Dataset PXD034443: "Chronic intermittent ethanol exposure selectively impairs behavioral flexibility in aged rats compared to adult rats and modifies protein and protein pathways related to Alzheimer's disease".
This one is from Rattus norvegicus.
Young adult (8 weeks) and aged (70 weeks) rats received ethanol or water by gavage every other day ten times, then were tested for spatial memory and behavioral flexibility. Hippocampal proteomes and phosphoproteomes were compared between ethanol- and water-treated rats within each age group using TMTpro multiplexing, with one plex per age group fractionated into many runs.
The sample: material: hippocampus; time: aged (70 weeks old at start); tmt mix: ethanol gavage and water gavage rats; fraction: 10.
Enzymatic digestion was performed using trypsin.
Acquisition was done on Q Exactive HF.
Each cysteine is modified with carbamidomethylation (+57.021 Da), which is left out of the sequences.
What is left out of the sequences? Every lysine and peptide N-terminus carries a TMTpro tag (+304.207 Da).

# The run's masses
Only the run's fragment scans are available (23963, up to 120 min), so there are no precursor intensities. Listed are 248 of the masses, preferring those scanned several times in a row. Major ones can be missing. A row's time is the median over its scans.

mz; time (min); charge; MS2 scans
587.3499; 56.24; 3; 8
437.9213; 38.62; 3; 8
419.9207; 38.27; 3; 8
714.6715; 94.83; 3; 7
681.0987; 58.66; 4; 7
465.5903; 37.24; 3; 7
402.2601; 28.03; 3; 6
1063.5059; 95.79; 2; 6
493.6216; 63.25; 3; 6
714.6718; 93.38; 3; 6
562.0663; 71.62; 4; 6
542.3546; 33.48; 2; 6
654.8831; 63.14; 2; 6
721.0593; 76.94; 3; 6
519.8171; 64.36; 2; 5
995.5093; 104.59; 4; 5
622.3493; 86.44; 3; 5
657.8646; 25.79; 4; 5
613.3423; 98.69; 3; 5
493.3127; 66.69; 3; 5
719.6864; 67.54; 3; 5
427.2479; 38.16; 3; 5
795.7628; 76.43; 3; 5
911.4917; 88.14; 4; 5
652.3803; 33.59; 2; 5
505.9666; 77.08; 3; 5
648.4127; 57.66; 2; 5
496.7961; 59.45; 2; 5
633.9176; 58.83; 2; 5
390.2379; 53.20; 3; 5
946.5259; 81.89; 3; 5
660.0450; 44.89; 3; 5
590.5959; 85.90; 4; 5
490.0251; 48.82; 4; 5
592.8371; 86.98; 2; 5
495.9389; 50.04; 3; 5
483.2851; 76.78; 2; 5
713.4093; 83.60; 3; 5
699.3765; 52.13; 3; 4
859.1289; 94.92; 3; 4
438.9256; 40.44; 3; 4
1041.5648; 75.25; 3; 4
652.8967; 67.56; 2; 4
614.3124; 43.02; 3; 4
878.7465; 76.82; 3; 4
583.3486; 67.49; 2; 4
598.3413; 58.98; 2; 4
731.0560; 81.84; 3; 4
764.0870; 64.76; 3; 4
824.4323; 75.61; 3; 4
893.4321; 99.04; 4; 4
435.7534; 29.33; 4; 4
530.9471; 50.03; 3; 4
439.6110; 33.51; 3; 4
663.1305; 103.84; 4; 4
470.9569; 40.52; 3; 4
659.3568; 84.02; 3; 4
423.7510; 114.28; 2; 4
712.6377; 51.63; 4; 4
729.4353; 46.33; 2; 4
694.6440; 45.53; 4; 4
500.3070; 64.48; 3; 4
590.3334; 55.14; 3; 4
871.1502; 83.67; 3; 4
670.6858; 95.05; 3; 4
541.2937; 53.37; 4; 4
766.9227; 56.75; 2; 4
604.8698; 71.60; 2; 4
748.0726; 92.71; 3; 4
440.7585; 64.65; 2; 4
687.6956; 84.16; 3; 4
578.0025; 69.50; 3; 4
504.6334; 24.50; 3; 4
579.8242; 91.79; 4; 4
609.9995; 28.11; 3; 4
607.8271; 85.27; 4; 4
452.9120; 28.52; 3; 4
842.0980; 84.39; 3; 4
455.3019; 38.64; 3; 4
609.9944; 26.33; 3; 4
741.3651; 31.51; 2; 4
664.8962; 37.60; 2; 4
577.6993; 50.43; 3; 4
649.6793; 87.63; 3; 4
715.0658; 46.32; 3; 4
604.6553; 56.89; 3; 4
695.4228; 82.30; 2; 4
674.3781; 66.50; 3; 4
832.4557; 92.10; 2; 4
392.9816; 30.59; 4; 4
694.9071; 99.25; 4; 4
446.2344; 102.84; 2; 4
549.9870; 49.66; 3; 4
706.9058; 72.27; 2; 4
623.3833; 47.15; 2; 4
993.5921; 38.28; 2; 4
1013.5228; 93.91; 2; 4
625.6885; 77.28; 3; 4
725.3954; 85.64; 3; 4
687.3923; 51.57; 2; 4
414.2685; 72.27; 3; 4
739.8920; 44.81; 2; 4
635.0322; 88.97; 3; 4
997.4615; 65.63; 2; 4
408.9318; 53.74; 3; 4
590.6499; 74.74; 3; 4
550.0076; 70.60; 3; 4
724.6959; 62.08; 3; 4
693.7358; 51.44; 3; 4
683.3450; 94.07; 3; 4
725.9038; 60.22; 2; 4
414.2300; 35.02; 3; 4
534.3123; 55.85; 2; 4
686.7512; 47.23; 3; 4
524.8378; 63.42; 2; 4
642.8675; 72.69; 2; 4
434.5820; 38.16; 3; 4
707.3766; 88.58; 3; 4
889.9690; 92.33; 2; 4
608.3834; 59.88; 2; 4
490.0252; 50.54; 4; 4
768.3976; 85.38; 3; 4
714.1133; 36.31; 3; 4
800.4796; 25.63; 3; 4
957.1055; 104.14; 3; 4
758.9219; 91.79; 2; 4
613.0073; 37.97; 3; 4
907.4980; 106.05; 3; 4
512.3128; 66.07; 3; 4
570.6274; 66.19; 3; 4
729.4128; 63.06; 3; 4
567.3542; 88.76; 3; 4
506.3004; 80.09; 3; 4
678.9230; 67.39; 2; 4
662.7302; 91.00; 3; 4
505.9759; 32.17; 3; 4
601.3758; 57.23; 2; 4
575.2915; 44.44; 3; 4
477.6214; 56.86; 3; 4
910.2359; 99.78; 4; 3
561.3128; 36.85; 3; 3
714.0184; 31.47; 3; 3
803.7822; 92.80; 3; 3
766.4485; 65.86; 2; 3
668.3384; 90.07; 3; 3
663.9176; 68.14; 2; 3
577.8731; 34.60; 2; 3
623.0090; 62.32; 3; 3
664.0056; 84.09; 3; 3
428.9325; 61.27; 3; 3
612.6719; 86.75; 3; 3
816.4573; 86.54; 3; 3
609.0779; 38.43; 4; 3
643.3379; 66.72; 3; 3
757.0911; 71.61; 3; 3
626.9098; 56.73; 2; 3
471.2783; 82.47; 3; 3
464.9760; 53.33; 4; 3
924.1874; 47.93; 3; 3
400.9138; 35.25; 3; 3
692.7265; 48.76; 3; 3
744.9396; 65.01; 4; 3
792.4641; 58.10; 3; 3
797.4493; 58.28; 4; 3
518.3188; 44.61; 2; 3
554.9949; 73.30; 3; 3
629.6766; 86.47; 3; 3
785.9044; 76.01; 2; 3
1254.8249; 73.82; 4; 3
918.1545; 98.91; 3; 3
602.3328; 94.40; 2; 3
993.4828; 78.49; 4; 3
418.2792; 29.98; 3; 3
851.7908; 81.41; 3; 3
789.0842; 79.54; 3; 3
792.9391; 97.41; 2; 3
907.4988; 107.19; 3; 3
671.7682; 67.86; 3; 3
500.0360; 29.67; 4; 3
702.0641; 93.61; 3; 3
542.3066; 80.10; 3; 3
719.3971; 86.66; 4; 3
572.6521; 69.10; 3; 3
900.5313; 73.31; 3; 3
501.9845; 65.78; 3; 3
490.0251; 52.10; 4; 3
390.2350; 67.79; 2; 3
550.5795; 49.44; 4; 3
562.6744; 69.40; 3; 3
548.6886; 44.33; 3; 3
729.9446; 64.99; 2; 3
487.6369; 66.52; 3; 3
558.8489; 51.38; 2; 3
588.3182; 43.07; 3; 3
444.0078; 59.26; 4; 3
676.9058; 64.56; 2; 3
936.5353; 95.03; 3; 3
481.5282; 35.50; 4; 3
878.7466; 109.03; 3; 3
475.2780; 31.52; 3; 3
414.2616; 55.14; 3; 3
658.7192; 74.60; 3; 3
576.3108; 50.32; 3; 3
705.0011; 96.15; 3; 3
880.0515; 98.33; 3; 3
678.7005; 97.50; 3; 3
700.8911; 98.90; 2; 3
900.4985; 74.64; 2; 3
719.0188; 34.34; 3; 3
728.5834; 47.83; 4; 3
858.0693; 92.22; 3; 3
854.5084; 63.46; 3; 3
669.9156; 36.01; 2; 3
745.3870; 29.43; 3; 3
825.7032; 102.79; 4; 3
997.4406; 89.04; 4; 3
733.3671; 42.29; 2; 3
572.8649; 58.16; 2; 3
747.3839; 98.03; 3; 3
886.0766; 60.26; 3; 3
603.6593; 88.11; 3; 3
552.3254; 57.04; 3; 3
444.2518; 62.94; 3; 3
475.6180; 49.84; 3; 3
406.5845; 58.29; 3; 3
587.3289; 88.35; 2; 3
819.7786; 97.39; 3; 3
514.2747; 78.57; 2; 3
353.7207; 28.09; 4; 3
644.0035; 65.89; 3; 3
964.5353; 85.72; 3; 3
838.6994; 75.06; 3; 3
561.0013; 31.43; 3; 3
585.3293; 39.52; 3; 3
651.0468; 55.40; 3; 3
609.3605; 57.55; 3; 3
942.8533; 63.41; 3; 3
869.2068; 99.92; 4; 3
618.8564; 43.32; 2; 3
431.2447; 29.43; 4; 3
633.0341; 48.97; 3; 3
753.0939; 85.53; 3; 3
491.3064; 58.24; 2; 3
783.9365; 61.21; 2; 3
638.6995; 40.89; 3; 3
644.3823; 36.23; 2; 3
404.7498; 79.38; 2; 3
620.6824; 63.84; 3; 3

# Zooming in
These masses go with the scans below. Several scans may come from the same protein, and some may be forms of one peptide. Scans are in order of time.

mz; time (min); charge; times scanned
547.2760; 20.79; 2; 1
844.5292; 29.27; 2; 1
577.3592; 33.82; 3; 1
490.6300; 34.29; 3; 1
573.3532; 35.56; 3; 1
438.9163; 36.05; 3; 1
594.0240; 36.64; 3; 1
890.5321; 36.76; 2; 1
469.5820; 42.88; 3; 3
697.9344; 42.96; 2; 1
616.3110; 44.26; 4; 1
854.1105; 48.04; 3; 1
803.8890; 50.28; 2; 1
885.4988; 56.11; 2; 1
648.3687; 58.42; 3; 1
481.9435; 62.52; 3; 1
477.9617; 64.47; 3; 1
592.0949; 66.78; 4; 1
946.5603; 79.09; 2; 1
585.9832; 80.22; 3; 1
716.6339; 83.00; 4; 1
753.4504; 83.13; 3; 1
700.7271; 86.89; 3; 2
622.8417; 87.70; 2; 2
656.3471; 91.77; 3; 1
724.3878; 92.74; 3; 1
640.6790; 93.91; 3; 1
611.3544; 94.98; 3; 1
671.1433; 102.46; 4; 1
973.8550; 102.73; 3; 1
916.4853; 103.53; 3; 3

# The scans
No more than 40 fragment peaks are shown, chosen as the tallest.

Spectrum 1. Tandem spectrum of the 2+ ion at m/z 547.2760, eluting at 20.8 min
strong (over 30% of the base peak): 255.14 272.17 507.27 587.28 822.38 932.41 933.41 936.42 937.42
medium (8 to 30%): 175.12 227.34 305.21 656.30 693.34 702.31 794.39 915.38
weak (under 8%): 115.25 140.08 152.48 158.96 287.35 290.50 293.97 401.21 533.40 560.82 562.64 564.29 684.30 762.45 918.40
Peak annotations: no assignments
Candidate sequences: none found

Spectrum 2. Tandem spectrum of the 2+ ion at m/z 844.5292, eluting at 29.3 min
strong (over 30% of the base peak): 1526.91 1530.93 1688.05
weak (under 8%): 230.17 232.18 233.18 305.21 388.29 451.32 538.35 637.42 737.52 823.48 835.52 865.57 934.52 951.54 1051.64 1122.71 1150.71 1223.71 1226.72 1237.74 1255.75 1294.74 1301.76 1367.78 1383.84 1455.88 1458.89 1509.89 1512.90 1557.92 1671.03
Peak annotations:
y1 +K	451.32
y2 +S	538.35
y3 +V	637.42
y5 +GE	823.48
y6 +Q	951.54
b1 +K	737.52
b2 +Q	865.57
b4 +GE	1051.64
b5 +V	1150.71
b6 +S	1237.74
y6-17	934.52
a5	1122.71
parent-18^2	835.52
parent	1688.05
tag ion	305.21
Candidate sequences: {"KQGEVSK": 0.90}
Source protein: Core histone macro-H2A.1 (Macroh2a1, Q02874)

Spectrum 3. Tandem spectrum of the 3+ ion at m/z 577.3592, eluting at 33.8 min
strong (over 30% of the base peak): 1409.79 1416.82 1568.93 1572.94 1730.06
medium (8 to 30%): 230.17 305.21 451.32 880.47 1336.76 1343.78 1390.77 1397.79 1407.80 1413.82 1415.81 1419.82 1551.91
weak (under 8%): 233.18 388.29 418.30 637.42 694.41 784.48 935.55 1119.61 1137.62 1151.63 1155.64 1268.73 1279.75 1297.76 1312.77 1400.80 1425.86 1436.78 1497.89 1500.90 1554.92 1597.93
Peak annotations:
y1 +K	451.32
y3 +NE	694.41
y5 +GE	880.47
y6 +K	1312.77
b1 +L	418.30
b6	1279.75
parent	1730.06
tag ion	305.21
Candidate sequences: {"LKGENEK": 0.90}
Source protein: Thyroid hormone receptor interactor 11 (Trip11, A0A8I5ZKA2)

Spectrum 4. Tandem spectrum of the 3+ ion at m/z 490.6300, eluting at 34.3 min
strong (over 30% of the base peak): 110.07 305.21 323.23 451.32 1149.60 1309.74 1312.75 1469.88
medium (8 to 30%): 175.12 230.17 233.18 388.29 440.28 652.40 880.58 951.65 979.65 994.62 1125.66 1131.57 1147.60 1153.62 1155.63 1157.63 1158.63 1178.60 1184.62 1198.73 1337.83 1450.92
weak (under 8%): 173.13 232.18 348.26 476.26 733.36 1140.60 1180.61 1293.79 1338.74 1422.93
Peak annotations:
y1 +R	175.12
y4 +MLG	476.26
y7 +AGE	733.36
b4	994.62
b5 +M	1125.66
parent	1469.88
tag ion	305.21
Candidate sequences: {"KAGEMLGR": 0.75}
Source protein: N-acetyl-D-glucosamine kinase (Nagk, P81799), if the peptide is right

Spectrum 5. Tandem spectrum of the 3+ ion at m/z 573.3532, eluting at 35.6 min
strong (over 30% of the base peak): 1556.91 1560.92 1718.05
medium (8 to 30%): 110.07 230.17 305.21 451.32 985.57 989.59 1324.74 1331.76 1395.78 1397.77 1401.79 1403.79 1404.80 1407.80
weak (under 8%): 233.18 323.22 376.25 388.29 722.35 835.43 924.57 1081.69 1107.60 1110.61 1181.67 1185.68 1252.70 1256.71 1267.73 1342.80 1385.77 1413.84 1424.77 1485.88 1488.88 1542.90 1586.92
Peak annotations:
y1 +K	451.32
y6	1342.80
b1 +A	376.25
b4 +CGE	722.35
b5 +L	835.43
b6 +K	1267.73
parent	1718.05
tag ion	305.21
Candidate sequences: {"ACGELKK": 0.85, "ACADKLK": 0.05}
More than one peptide fits the precursor and some of the fragments.
Source protein: Metabotropic glutamate receptor 4 (Grm4, P31423)

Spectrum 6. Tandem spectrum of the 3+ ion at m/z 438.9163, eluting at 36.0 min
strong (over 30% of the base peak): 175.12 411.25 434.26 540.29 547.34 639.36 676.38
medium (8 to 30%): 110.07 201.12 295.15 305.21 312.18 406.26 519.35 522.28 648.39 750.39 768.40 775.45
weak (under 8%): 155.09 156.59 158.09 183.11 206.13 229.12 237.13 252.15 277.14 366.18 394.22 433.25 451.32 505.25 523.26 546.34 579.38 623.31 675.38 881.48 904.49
Peak annotations:
y1 +R	175.12
y2 +H	312.18
y2^2	156.59
y3 +V	411.25
y3^2	206.13
y4 +E	540.29
y5 +V	639.36
y6 +E	768.40
y7 +L	881.48
b1 +E	434.26
b2 +L	547.34
b3 +E	676.38
b4 +V	775.45
b5 +E	904.49
y1-17	158.09
y2-17	295.15
y3-17	394.22
y4-18	522.28
y4-17	523.26
y6-18	750.39
a1	406.26
a2	519.35
a3	648.39
int EV-28	201.12
int EV	229.12
int VH	237.13
int EVH	366.18
imm H	110.07
tag ion	305.21
Candidate sequences: {"ELEVEVHR": 0.99}
Source protein: PNMA family member 8B (Pnma8b, D3ZQN3)

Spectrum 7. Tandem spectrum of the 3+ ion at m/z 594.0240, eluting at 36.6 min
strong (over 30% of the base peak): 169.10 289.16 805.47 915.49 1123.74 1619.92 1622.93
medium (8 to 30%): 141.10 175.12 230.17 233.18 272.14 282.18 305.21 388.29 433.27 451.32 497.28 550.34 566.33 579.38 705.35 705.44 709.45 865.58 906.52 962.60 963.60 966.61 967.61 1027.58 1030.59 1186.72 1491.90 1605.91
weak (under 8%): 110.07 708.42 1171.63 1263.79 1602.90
Peak annotations:
y1 +R	175.12
y2 +N	289.16
y6	705.35
y8 +PI	915.49
b1 +Q	433.27
b2 +K	865.58
b6	1263.79
b8 +LD	1491.90
y2-17	272.14
tag ion	305.21
Candidate sequences: {"QKPISTLDNR": 0.99}
Source protein: DnaJ homolog subfamily A member 1 (Dnaja1, P63036)

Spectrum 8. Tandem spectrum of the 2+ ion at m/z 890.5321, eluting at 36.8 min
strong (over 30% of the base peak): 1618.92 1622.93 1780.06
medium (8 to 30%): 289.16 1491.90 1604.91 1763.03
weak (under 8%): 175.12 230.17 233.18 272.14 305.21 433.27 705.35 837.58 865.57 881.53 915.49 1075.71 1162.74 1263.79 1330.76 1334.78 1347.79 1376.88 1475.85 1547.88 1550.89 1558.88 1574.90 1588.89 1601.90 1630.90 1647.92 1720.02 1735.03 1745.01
The same neutral mass as scan 7, in a different charge state and at about the same time. Recurring here: scan 7's b1, b2, b6, b8, y1, y2, y6 and y8.
Peak annotations:
y1 +R	175.12
y2 +N	289.16
y6	705.35
y8 +PI	915.49
y9 +K	1347.79
b1 +Q	433.27
b2 +K	865.57
b4 +PI	1075.71
b5 +S	1162.74
b6 +T	1263.79
b7 +L	1376.88
b8 +D	1491.90
y2-17	272.14
y9-17	1330.76
a2	837.58
parent-18^2	881.53
parent	1780.06
tag ion	305.21
Candidate sequences: {"QKPISTLDNR": 0.99}
Source protein: DnaJ homolog subfamily A member 1 (Dnaja1, P63036)

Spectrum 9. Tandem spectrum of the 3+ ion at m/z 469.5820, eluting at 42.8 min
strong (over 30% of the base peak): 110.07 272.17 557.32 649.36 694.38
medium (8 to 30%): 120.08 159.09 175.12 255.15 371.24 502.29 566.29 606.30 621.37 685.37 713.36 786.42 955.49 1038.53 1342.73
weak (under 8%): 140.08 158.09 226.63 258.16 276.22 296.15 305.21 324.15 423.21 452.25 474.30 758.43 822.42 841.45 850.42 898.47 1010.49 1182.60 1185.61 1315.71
Peak annotations:
y1 +R	175.12
y2 +P	272.17
y3 +V	371.24
y4 +W	557.32
y5 +H	694.38
y6 +F	841.45
y7 +G	898.47
y8 +G	955.49
b1 +M(ox)	452.25
b3 +GG	566.29
b4 +F	713.36
b5 +H	850.42
y1-17	158.09
y2-17	255.15
b3-64	502.29
b4-64	649.36
b5-64	786.42
a4	685.37
a5	822.42
int HW-28	296.15
int HW	324.15
int HWV	423.21
imm H	110.07
imm F	120.08
imm W	159.09
tag ion	305.21
Candidate sequences: {"M(ox)GGFHWVPR": 0.99}
Source protein: Transcription elongation factor A like 3 (Tceal6, M0RBL8)

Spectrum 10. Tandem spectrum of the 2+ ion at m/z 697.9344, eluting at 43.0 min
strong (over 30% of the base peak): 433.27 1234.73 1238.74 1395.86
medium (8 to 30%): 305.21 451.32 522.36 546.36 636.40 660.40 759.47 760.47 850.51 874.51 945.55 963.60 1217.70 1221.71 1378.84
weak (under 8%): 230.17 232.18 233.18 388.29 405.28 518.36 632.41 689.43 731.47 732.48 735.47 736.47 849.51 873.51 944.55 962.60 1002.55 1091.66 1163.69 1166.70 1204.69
Peak annotations:
y1 +K	451.32
y2 +A	522.36
y3 +N	636.40
y4 +V	735.47
y5 +N	849.51
y6 +L	962.60
b1 +Q	433.27
b2 +L	546.36
b3 +N	660.40
b4 +V	759.47
b5 +N	873.51
b6 +A	944.55
a1	405.28
a2	518.36
a3	632.41
a4	731.47
tag ion	305.21
Candidate sequences: {"QLNVNAK": 0.99}
Source protein: G1 to S phase transition 1 (Gspt1, M0RC00)

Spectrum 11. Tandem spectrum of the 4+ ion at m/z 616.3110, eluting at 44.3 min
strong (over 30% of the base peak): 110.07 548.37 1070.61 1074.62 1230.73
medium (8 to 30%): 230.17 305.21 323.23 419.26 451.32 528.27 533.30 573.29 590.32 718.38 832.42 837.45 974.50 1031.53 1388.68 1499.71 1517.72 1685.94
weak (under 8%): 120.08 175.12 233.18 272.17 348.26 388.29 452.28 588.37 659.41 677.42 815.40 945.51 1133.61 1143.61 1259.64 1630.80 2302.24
Peak annotations:
y1 +K	451.32
y2 +P	548.37
y3 +E	677.42
y4 +C	837.45
y5 +H	974.50
y6 +G	1031.53
y8 +DL	1259.64
y9 +E	1388.68
y10 +E	1517.72
y11 +L	1630.80
b1 +N	419.26
b2 +N	533.30
b3 +G	590.32
b4 +Q	718.38
b5 +N	832.42
b6 +L	945.51
y3-18	659.41
y10-18	1499.71
b3-17	573.29
b5-17	815.40
imm H	110.07
tag ion	305.21
Candidate sequences: {"NNGQNLEEDLGHCEPK": 0.99}
Source protein: GrpE protein homolog 1, mitochondrial (Grpel1, P97576)

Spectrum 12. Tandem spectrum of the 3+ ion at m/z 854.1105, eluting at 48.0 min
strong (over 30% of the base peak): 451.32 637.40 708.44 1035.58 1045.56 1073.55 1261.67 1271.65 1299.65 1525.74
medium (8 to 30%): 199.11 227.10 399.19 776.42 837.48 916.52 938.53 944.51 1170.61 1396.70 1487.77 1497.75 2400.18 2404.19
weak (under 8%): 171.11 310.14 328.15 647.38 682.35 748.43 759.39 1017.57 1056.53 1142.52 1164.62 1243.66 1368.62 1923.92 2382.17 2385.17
Peak annotations:
y1 +K	451.32
y2 +W	637.40
y3 +A	708.44
y4 +E	837.48
y5 +T	938.53
y6 +P	1035.58
y7 +E	1164.62
y8 +P	1261.67
y10 +PE	1487.77
b3 +RGE	647.38
b4 +E	776.42
b6 +PA	944.51
b7 +E	1073.55
b8 +P	1170.61
b9 +E	1299.65
b10 +P	1396.70
b11 +E	1525.74
b15	1923.92
y6-18	1017.57
y8-18	1243.66
b4-17	759.39
b7-17	1056.53
a4	748.43
a6	916.52
a7	1045.56
a9	1271.65
a11	1497.75
int PT-28	171.11
int PT	199.11
int EP	227.10
int EPT-18	310.14
int EPT	328.15
int PTEA	399.19
Candidate sequences: {"RGEEPAEPEPEPTEAWK": 0.99}
Source protein: Protein 4.1 (Epb41, A6ISR5)

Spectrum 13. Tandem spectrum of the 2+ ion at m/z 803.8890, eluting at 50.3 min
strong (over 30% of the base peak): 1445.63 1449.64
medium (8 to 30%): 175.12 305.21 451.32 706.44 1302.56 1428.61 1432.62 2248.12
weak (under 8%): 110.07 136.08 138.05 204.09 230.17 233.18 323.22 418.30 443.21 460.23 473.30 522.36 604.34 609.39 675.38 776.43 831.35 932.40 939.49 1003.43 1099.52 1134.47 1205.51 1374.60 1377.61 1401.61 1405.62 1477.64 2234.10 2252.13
Peak annotations:
y1 +R	175.12
y6	831.35
y7 +T	932.40
y8 +A	1003.43
y9 +M	1134.47
y10 +A	1205.51
b2 +PA	473.30
b3 +M	604.34
b4 +A	675.38
b5 +T	776.43
b6 +Y	939.49
b7 +C	1099.52
imm Y	136.08
tag ion	305.21
Candidate sequences: {"PAMATYCMTTR": 0.90}
Source protein: Ly-6/neurotoxin-like protein 1 (Lynx1, D4A6F2)

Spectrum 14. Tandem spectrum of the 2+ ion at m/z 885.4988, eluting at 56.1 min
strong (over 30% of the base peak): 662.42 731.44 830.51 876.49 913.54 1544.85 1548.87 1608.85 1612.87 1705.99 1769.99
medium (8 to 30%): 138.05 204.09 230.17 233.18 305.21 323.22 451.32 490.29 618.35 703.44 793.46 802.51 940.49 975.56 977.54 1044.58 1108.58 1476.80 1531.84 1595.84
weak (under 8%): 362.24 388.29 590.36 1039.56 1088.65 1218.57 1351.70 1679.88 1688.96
Peak annotations:
y1 +K	451.32
y3 +PN	662.42
y4 +M	793.46
y5 +M(ox)	940.49
y6 +V	1039.56
b1 +G	362.24
b2 +Q	490.29
b3 +Q	618.35
b4 +L	731.44
b5 +V	830.51
b6 +M(ox)	977.54
b7 +M	1108.58
y6-64	975.56
y7-64	1088.65
b6-64	913.54
b7-64	1044.58
a3	590.36
a4	703.44
a5	802.51
parent-18^2	876.49
parent	1769.99
tag ion	305.21
Candidate sequences: {"GQQLVM(ox)MPNK": 0.99}
Source protein: G1 to S phase transition 1 (Gspt1, M0RC00)

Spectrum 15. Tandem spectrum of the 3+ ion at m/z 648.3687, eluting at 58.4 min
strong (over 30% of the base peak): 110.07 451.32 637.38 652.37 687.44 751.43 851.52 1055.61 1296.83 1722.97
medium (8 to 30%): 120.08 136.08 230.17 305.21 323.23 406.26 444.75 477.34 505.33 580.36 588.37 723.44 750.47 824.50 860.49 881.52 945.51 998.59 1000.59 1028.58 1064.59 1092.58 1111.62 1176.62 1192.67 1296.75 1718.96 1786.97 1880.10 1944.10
Peak annotations:
y1 +K	451.32
y2 +E	580.36
y3 +G	637.38
y4 +L	750.47
y5 +T	851.52
y6 +F	998.59
y7 +G	1055.61
y8 +H	1192.67
b1 +T	406.26
b2 +V	505.33
b3 +M(ox)	652.37
b4 +V	751.43
b5^2 +H	444.75
b6 +G	945.51
b7 +F	1092.58
b3-64	588.37
b4-64	687.44
b5-64	824.50
b6-64	881.52
b7-64	1028.58
a2	477.34
a4	723.44
a7	1064.59
imm H	110.07
imm F	120.08
tag ion	305.21
Candidate sequences: {"TVM(ox)VHGFTLGEK": 0.99}
Source protein: Isoleucine--tRNA ligase, mitochondrial (Iars2, A0A0G2K261)

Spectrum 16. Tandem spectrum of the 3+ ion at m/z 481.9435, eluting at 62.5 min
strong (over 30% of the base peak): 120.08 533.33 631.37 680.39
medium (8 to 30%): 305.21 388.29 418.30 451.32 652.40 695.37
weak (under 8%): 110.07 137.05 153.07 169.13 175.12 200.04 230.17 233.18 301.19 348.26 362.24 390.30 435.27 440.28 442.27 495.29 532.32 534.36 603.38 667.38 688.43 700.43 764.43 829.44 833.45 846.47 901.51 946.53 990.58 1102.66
Peak annotations:
y1 +K	451.32
y3 +S(-h2o)M(ox)	667.38
y4 +P	764.43
b1 +L	418.30
b2 +D	533.33
b3 +F	680.39
b5 +PS(-h2o)	846.47
y2-64	534.36
y3-64	603.38
y4-64	700.43
a1	390.30
a3	652.40
imm F	120.08
tag ion	305.21
Candidate sequences: {"LDFPS(-h2o)M(ox)K": 0.90}
Source protein: Lactoylglutathione lyase (Glo1, Q6P7Q4)

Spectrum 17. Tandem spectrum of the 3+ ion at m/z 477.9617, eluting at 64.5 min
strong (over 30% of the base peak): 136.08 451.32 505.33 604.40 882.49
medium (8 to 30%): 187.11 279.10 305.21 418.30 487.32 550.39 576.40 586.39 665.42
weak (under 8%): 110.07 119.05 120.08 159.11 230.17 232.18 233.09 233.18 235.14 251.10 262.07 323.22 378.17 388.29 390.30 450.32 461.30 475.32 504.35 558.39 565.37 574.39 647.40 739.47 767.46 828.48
Peak annotations:
y1 +K	451.32
y2 +V	550.39
y3 +D	665.42
y4 +Y	828.48
b1 +L	418.30
b2 +S	505.33
b3 +V	604.40
b4 +Y	767.46
b5 +D	882.49
y3-18	647.40
b2-18	487.32
b3-18	586.39
a1	390.30
a3	576.40
a4	739.47
int SV-28	159.11
int SV	187.11
int YD-28	251.10
int YD	279.10
int VYD	378.17
imm Y	136.08
tag ion	305.21
Candidate sequences: {"LSVYDVK": 0.99}
Source protein: Inositol polyphosphate-4-phosphatase type I A (Inpp4a, Q62784)

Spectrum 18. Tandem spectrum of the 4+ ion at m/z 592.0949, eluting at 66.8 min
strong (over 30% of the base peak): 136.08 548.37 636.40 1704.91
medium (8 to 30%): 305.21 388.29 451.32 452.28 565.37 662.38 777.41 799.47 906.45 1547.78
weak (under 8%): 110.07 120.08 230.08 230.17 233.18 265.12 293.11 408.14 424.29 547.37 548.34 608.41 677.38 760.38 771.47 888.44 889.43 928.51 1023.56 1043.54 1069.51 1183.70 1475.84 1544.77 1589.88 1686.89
Peak annotations:
y1 +K	451.32
y2 +P	548.37
b1 +F	452.28
b2 +L	565.37
b3 +A	636.40
b4 +Y	799.47
b5 +E	928.51
b6 +D	1043.54
b7 +K	1475.84
b8 +N	1589.88
b9 +D	1704.91
b9-18	1686.89
a1	424.29
a3	608.41
a4	771.47
int ND	230.08
int YE-28	265.12
int YE	293.11
int YED	408.14
int DK	548.34
int DKN	662.38
int EDK	677.38
int DKND	777.41
imm F	120.08
imm Y	136.08
tag ion	305.21
Candidate sequences: {"FLAYEDKNDIPK": 0.99}
Source protein: Lactoylglutathione lyase (Glo1, Q6P7Q4)

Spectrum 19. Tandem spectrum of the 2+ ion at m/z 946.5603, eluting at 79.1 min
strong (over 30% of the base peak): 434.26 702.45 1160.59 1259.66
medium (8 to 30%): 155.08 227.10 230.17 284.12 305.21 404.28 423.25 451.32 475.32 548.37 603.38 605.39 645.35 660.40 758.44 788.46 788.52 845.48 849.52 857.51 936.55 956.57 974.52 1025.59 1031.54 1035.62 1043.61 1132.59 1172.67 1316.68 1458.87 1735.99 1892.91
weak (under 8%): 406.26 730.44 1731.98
Peak annotations:
y1 +K	451.32
y2 +P	548.37
y3 +G	605.39
y4 +P	702.45
y5 +F	849.52
y6 +S	936.55
y7 +V	1035.62
y11	1458.87
b1 +E	434.26
b3 +PN	645.35
b4 +L	758.44
b5 +V	857.51
b6 +V	956.57
b7 +S	1043.61
b7-18	1025.59
b8-18	1172.67
a1	406.26
a4	730.44
int PG	155.08
tag ion	305.21
Candidate sequences: {"EPNLVVSFPGPK": 0.99}
Source protein: Autophagy related 2B (Atg2b, F1MAF8)

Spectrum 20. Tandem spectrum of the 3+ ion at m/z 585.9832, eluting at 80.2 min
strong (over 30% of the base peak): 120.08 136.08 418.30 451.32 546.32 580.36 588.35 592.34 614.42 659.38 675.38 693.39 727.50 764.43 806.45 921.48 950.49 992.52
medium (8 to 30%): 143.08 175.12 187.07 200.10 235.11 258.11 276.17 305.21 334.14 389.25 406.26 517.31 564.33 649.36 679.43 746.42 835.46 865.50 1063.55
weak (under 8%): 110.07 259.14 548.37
Peak annotations:
y1 +R	175.12
y2 +T	276.17
y3 +I	389.25
y4 +Q	517.31
y5 +A	588.35
y6 +A	659.38
y7 +F	806.45
y8 +D	921.48
y9 +A	992.52
y10 +A	1063.55
b1 +T	406.26
b2 +W	592.34
b3 +T	693.39
b4 +A	764.43
b5 +A	835.46
b6 +D	950.49
y2-17	259.14
b3-18	675.38
b4-18	746.42
int AA	143.08
int AD	187.07
int AQ	200.10
int AAD	258.11
int ADF	334.14
imm F	120.08
tag ion	305.21
Candidate sequences: {"TWTAADFAAQITR": 0.99}
Source protein: RT1 class I histocompatibility antigen, AA alpha chain (P16391)
Looks chimeric with: IPVLYGEVEK [z=3] - y1 451.32, y2 580.36, b3 614.42, y3 679.43, b4 727.50, y5 865.50

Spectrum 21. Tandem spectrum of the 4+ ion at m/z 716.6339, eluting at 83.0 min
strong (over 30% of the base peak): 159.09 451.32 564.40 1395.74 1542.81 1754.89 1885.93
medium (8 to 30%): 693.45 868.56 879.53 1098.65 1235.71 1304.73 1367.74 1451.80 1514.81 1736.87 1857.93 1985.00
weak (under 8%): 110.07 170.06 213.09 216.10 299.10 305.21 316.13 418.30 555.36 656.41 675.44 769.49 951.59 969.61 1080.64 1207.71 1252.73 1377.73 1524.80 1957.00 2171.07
Peak annotations:
y1 +K	451.32
y2 +L	564.40
y3 +E	693.45
y4 +W	879.53
b1 +L	418.30
b2 +H	555.36
b3 +T	656.41
b4 +L	769.49
b5 +V	868.56
b6 +T	969.61
b7 +E	1098.65
b8 +H	1235.71
b9 +C	1395.74
b10 +F	1542.81
b12 +PD	1754.89
b13 +M	1885.93
b14 +V	1985.00
b15 +W	2171.07
y3-18	675.44
b6-18	951.59
b7-18	1080.64
b9-18	1377.73
b10-18	1524.80
b12-18	1736.87
a8	1207.71
a9	1367.74
a10	1514.81
a13	1857.93
a14	1957.00
int PD	213.09
int WE	316.13
imm H	110.07
imm W	159.09
tag ion	305.21
Candidate sequences: {"LHTLVTEHCFPDMVWELK": 0.99}
Source protein: Large ribosomal subunit protein mL45 (Mrpl45, D4A104)

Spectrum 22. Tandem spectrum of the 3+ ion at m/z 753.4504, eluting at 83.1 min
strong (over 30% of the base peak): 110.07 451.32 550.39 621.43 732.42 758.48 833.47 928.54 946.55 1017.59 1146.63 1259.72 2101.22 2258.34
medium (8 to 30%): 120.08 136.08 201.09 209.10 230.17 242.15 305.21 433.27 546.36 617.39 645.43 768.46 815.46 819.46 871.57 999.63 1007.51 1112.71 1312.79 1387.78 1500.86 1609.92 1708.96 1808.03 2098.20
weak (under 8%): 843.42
Peak annotations:
y1 +K	451.32
y2 +V	550.39
y3 +A	621.43
y4 +H	758.48
y5 +L	871.57
y6 +Q	999.63
y7 +L	1112.71
y9 +AE	1312.79
b1 +Q	433.27
b2 +L	546.36
b3 +A	617.39
b4 +D	732.42
b5 +T	833.47
b6 +L	946.55
b7 +A	1017.59
b8 +E	1146.63
b9 +L	1259.72
b10 +Q	1387.78
b11 +L	1500.86
b12^2 +H	819.46
b13 +A	1708.96
b14 +V	1808.03
b5-18	815.46
b6-18	928.54
parent	2258.34
int AE	201.09
int HA	209.10
int LQ	242.15
imm H	110.07
tag ion	305.21
Candidate sequences: {"QLADTLAELQLHAVK": 0.99}
Source protein: Tax1-binding protein 1 homolog (Tax1bp1, Q66HA4)

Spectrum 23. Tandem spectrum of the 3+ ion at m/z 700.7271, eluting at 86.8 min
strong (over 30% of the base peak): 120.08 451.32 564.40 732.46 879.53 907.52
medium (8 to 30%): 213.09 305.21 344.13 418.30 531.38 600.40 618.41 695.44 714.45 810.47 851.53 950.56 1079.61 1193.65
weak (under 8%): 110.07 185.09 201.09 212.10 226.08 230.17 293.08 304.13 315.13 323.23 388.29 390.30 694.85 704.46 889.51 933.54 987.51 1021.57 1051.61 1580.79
Peak annotations:
y1 +K	451.32
y2 +L	564.40
y3 +M	695.44
y4 +D	810.47
y5 +P	907.52
y6 +N	1021.57
b1 +I	418.30
b2 +L	531.38
b3 +S	618.41
b4 +N	732.46
b5 +F	879.53
b6 +A	950.56
b7 +E	1079.61
b8 +N	1193.65
y5-18	889.51
b3-18	600.40
b4-18	714.45
b6-17	933.54
a1	390.30
a4	704.46
a5	851.53
a7	1051.61
int PD-28	185.09
int AE	201.09
int NP	212.10
int PD	213.09
int AEN	315.13
int PDM	344.13
imm F	120.08
tag ion	305.21
Candidate sequences: {"ILSNFAENPDMLK": 0.99}
Source protein: Armadillo repeat containing, X-linked 2 (Armcx2, A0A8I5ZLU9)

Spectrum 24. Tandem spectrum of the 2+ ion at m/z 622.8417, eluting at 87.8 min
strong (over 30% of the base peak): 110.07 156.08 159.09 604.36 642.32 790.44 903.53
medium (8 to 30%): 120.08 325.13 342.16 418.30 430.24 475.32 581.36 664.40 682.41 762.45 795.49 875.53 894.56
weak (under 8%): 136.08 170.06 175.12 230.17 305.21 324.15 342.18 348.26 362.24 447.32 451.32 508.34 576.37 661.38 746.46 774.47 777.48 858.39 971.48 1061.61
Peak annotations:
y1 +H	156.08
y2 +W	342.16
b1 +G	362.24
b2 +I	475.32
b3 +E	604.36
b4 +W	790.44
b5 +L	903.53
y2-18	324.15
a2	447.32
a3	576.37
a4	762.45
a5	875.53
imm H	110.07
imm W	159.09
tag ion	305.21
Candidate sequences: {"GIEWLWH": 0.99}
Source protein: Plakophilin-2 (Pkp2, F1M7L9)

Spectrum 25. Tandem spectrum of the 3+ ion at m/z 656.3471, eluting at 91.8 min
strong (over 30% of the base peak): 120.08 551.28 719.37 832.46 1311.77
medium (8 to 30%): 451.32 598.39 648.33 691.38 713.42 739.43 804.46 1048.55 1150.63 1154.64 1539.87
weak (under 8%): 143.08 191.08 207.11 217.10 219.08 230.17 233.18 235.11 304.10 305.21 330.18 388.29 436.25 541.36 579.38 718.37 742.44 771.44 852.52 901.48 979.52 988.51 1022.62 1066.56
Peak annotations:
y1 +K	451.32
y2 +F	598.39
y3 +D	713.42
y5 +MG	901.48
y6 +S	988.51
b1 +M	436.25
b2 +D	551.28
b3 +P	648.33
b4 +A	719.37
b5 +I	832.46
b6 +F	979.52
b7 +S	1066.56
b7-18	1048.55
a4	691.38
a5	804.46
int SM-28	191.08
int FS-28	207.11
int FS-18	217.10
int SM	219.08
int FS	235.11
int MGD	304.10
imm F	120.08
tag ion	305.21
Candidate sequences: {"MDPAIFSMGDFK": 0.99}
Source protein: Autophagy related 2B (Atg2b, F1MAF8)

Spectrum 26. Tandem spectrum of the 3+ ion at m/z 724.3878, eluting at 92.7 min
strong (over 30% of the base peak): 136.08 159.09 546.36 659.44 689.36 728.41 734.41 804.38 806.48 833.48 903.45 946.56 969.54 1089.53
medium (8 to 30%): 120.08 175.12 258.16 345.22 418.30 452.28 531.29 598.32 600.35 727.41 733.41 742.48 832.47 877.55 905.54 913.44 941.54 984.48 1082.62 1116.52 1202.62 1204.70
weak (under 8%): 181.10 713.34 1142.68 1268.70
Peak annotations:
y1 +R	175.12
y3 +GL	345.22
y5 +GE	531.29
y7 +GT	689.36
y8 +D	804.38
y9 +V	903.45
y10 +W	1089.53
y11 +I	1202.62
b1 +I	418.30
b2 +Q	546.36
b3 +L	659.44
b4 +M(ox)	806.48
b5 +Y	969.54
b6 +I	1082.62
b7 +W	1268.70
b4-64	742.48
b5-64	905.54
b7-64	1204.70
a5	941.54
imm Y	136.08
imm W	159.09
Candidate sequences: {"IQLM(ox)YIWVDGTGEGLR": 0.99}
Source protein: Glutamine synthetase (Glul, P09606)

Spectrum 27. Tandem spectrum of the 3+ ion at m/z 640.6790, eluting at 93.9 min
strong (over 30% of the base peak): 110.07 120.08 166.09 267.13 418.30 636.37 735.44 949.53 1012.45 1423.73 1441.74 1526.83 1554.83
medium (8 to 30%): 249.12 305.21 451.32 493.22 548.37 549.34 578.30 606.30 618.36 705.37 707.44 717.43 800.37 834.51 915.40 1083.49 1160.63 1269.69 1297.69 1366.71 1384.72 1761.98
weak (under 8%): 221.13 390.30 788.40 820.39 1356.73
Peak annotations:
y1 +F	166.09
y2 +T	267.13
b1 +I	418.30
b2 +M	549.34
b3 +S	636.37
b4 +V	735.44
b5 +V	834.51
b6 +D	949.53
b8 +PN	1160.63
b9 +H	1297.69
b10 +S	1384.72
b11 +G	1441.74
b12 +L	1554.83
y2-18	249.12
b3-18	618.36
b4-18	717.43
b10-18	1366.71
b11-18	1423.73
a1	390.30
a4	707.44
a9	1269.69
a10	1356.73
a12	1526.83
int PNHSG	493.22
int PNHSGL	606.30
imm H	110.07
imm F	120.08
tag ion	305.21
Candidate sequences: {"IMSVVDPNHSGLVTF": 0.99}
Source protein: Alpha-actinin-4 (Actn4, Q9QXQ0)

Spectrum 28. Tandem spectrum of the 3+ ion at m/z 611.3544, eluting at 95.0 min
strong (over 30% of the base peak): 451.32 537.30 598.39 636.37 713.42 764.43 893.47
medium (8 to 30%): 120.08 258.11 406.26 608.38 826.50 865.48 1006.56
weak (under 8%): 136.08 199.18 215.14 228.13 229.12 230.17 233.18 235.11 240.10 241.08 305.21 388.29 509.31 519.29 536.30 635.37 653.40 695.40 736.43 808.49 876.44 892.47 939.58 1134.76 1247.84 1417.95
Peak annotations:
y1 +K	451.32
y2 +F	598.39
y3 +D	713.42
y4 +L	826.50
y5 +L	939.58
b1 +T	406.26
b2 +M	537.30
b3 +V	636.37
b4 +Q	764.43
b5 +E	893.47
b6 +L	1006.56
y3-18	695.40
y4-18	808.49
b2-18	519.29
b5-17	876.44
a2	509.31
a3	608.38
a4	736.43
a5	865.48
int VQ	228.13
int LD	229.12
int QE-18	240.10
int QE	258.11
imm F	120.08
tag ion	305.21
Candidate sequences: {"TMVQELLDFK": 0.99}
Source protein: Cullin-4B (Cul4b, A6JMK5)

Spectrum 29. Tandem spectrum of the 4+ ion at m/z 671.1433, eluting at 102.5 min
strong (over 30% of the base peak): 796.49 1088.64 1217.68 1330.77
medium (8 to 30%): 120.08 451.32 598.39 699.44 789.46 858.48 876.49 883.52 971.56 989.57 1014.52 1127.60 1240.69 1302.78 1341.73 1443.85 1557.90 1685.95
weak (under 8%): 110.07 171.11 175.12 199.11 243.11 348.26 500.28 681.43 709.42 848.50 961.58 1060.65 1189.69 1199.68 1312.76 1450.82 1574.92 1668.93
Peak annotations:
y1 +K	451.32
y2 +F	598.39
y3 +T	699.44
y4 +P	796.49
y5 +S	883.52
b4	789.46
b5 +S	876.49
b6 +L	989.57
b7 +V	1088.64
b8 +E	1217.68
b9 +L	1330.77
b10 +L	1443.85
b11 +N	1557.90
b12 +Q	1685.95
y3-18	681.43
b5-18	858.48
b6-18	971.56
b8-18	1199.68
b9-18	1312.76
b12-17	1668.93
a5	848.50
a6	961.58
a7	1060.65
a8	1189.69
a9	1302.78
int PT-28	171.11
int PT	199.11
int NQ	243.11
imm H	110.07
imm F	120.08
Candidate sequences: {"FLSHSLVELLNQISPTFK": 0.99}
Source protein: Clustered mitochondria protein homolog (Cluh, A0A0U1RRV5)

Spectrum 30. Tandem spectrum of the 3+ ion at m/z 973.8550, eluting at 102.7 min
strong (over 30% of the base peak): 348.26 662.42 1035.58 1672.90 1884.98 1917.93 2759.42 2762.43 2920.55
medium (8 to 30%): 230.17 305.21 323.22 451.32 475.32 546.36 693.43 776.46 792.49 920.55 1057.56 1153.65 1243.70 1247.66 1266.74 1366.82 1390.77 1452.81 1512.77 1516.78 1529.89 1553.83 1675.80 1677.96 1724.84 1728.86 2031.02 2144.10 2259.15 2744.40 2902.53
Peak annotations:
y1 +K	451.32
y3 +PN	662.42
y4 +N	776.46
y7 +E(na)IL	1153.65
y8 +I	1266.74
y9 +W	1452.81
y11 +GY	1672.90
y13 +PD	1884.98
b2 +GL	475.32
b3 +A	546.36
b4 +F	693.43
b5 +V	792.49
b6 +Q	920.55
b7 +D	1035.58
b9 +PD	1247.66
b14	1917.93
b15 +I	2031.02
b16 +L	2144.10
tag ion	305.21
Candidate sequences: {"GLAFVQDPDGYWIEILNPNK + a sodium ion in place of a proton (+21.982 Da) (site open)": 0.90}
Source protein: Lactoylglutathione lyase (Glo1, Q6P7Q4)

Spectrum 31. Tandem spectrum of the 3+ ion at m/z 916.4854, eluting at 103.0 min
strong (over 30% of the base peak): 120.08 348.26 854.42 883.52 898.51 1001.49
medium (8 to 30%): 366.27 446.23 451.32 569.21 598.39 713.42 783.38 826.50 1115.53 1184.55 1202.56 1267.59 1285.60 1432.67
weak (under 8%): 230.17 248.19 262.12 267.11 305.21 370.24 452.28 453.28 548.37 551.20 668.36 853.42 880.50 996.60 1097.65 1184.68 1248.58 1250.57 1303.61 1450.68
Peak annotations:
y1 +K	451.32
y2 +F	598.39
y3 +D	713.42
y4 +I	826.50
y5 +G	883.52
y6 +I	996.60
y7 +T	1097.65
y8 +S	1184.68
b1 +F	452.28
b3 +SE	668.36
b4 +D	783.38
b5 +A	854.42
b6 +F	1001.49
b7 +N	1115.53
b8 +S	1202.56
b9 +T	1303.61
b10 +F	1450.68
b8-18	1184.55
b9-18	1285.60
b10-18	1432.67
int FN	262.12
imm F	120.08
tag ion	305.21
Candidate sequences: {"FSEDAFNSTFISTIGIDFK": 0.99}
Source protein: Ras-related protein Rab-8A (Rab8a, P35280)

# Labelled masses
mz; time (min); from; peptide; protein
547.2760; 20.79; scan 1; not assigned; -
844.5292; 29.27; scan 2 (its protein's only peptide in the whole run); KQGEVSK; Macroh2a1 (rests on one peptide)
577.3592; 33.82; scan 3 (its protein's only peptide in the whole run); LKGENEK; Trip11 (rests on one peptide)
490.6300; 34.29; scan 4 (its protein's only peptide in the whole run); KAGEMLGR (uncertain); Nagk, if the peptide is right (rests on one peptide)
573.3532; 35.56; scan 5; ACGELKK; Grm4
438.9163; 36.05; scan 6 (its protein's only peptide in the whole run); ELEVEVHR; Pnma8b (rests on one peptide)
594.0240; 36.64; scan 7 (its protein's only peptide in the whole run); QKPISTLDNR; Dnaja1 (rests on one peptide)
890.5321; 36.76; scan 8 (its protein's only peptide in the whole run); QKPISTLDNR; Dnaja1 (rests on one peptide)
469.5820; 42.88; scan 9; M(ox)GGFHWVPR; Tceal6
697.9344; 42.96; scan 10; QLNVNAK; Gspt1
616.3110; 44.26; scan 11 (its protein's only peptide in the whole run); NNGQNLEEDLGHCEPK; Grpel1 (rests on one peptide)
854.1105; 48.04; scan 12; RGEEPAEPEPEPTEAWK; Epb41
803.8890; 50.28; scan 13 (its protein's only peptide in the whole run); PAMATYCMTTR; Lynx1 (rests on one peptide)
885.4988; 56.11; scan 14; GQQLVM(ox)MPNK; Gspt1
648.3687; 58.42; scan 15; TVM(ox)VHGFTLGEK; Iars2
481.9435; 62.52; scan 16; LDFPS(-h2o)M(ox)K; Glo1
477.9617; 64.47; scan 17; LSVYDVK; Inpp4a
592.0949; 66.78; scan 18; FLAYEDKNDIPK; Glo1
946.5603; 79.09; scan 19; EPNLVVSFPGPK; Atg2b
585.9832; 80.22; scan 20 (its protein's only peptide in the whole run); TWTAADFAAQITR; RT1 class I histocompatibility antigen, AA alpha chain (P16391) (rests on one peptide)
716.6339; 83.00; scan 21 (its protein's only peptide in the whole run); LHTLVTEHCFPDMVWELK; Mrpl45 (rests on one peptide)
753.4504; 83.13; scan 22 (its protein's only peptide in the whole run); QLADTLAELQLHAVK; Tax1bp1 (rests on one peptide)
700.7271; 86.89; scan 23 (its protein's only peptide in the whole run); ILSNFAENPDMLK; Armcx2 (rests on one peptide)
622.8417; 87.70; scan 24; GIEWLWH; Pkp2
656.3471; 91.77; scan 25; MDPAIFSMGDFK; Atg2b
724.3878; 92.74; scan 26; IQLM(ox)YIWVDGTGEGLR; Glul
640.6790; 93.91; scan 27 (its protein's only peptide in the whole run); IMSVVDPNHSGLVTF; Actn4 (rests on one peptide)
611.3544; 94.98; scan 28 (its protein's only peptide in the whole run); TMVQELLDFK; Cul4b (rests on one peptide)
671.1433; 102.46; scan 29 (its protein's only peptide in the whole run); FLSHSLVELLNQISPTFK; Cluh (rests on one peptide)
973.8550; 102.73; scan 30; GLAFVQDPDGYWIEILNPNK with a sodium ion in place of a proton (+21.982 Da) (unlocalised); Glo1
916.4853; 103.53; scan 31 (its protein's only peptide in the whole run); FSEDAFNSTFISTIGIDFK; Rab8a (rests on one peptide)

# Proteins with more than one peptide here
- Scans 10 and 14: 2 peptides of G1 to S phase transition 1 (Gspt1, M0RC00). These scans cover residues 66-72 and 466-475 of its 636 residues.
- Scans 16, 18 and 30: 3 peptides of Lactoylglutathione lyase (Glo1, Q6P7Q4). These scans cover residues 61-67, 72-83 and 160-179 of its 184 residues.
- Scans 19 and 25: 2 peptides of Autophagy related 2B (Atg2b, F1MAF8). These scans cover residues 549-560 and 1760-1771 of its 2076 residues.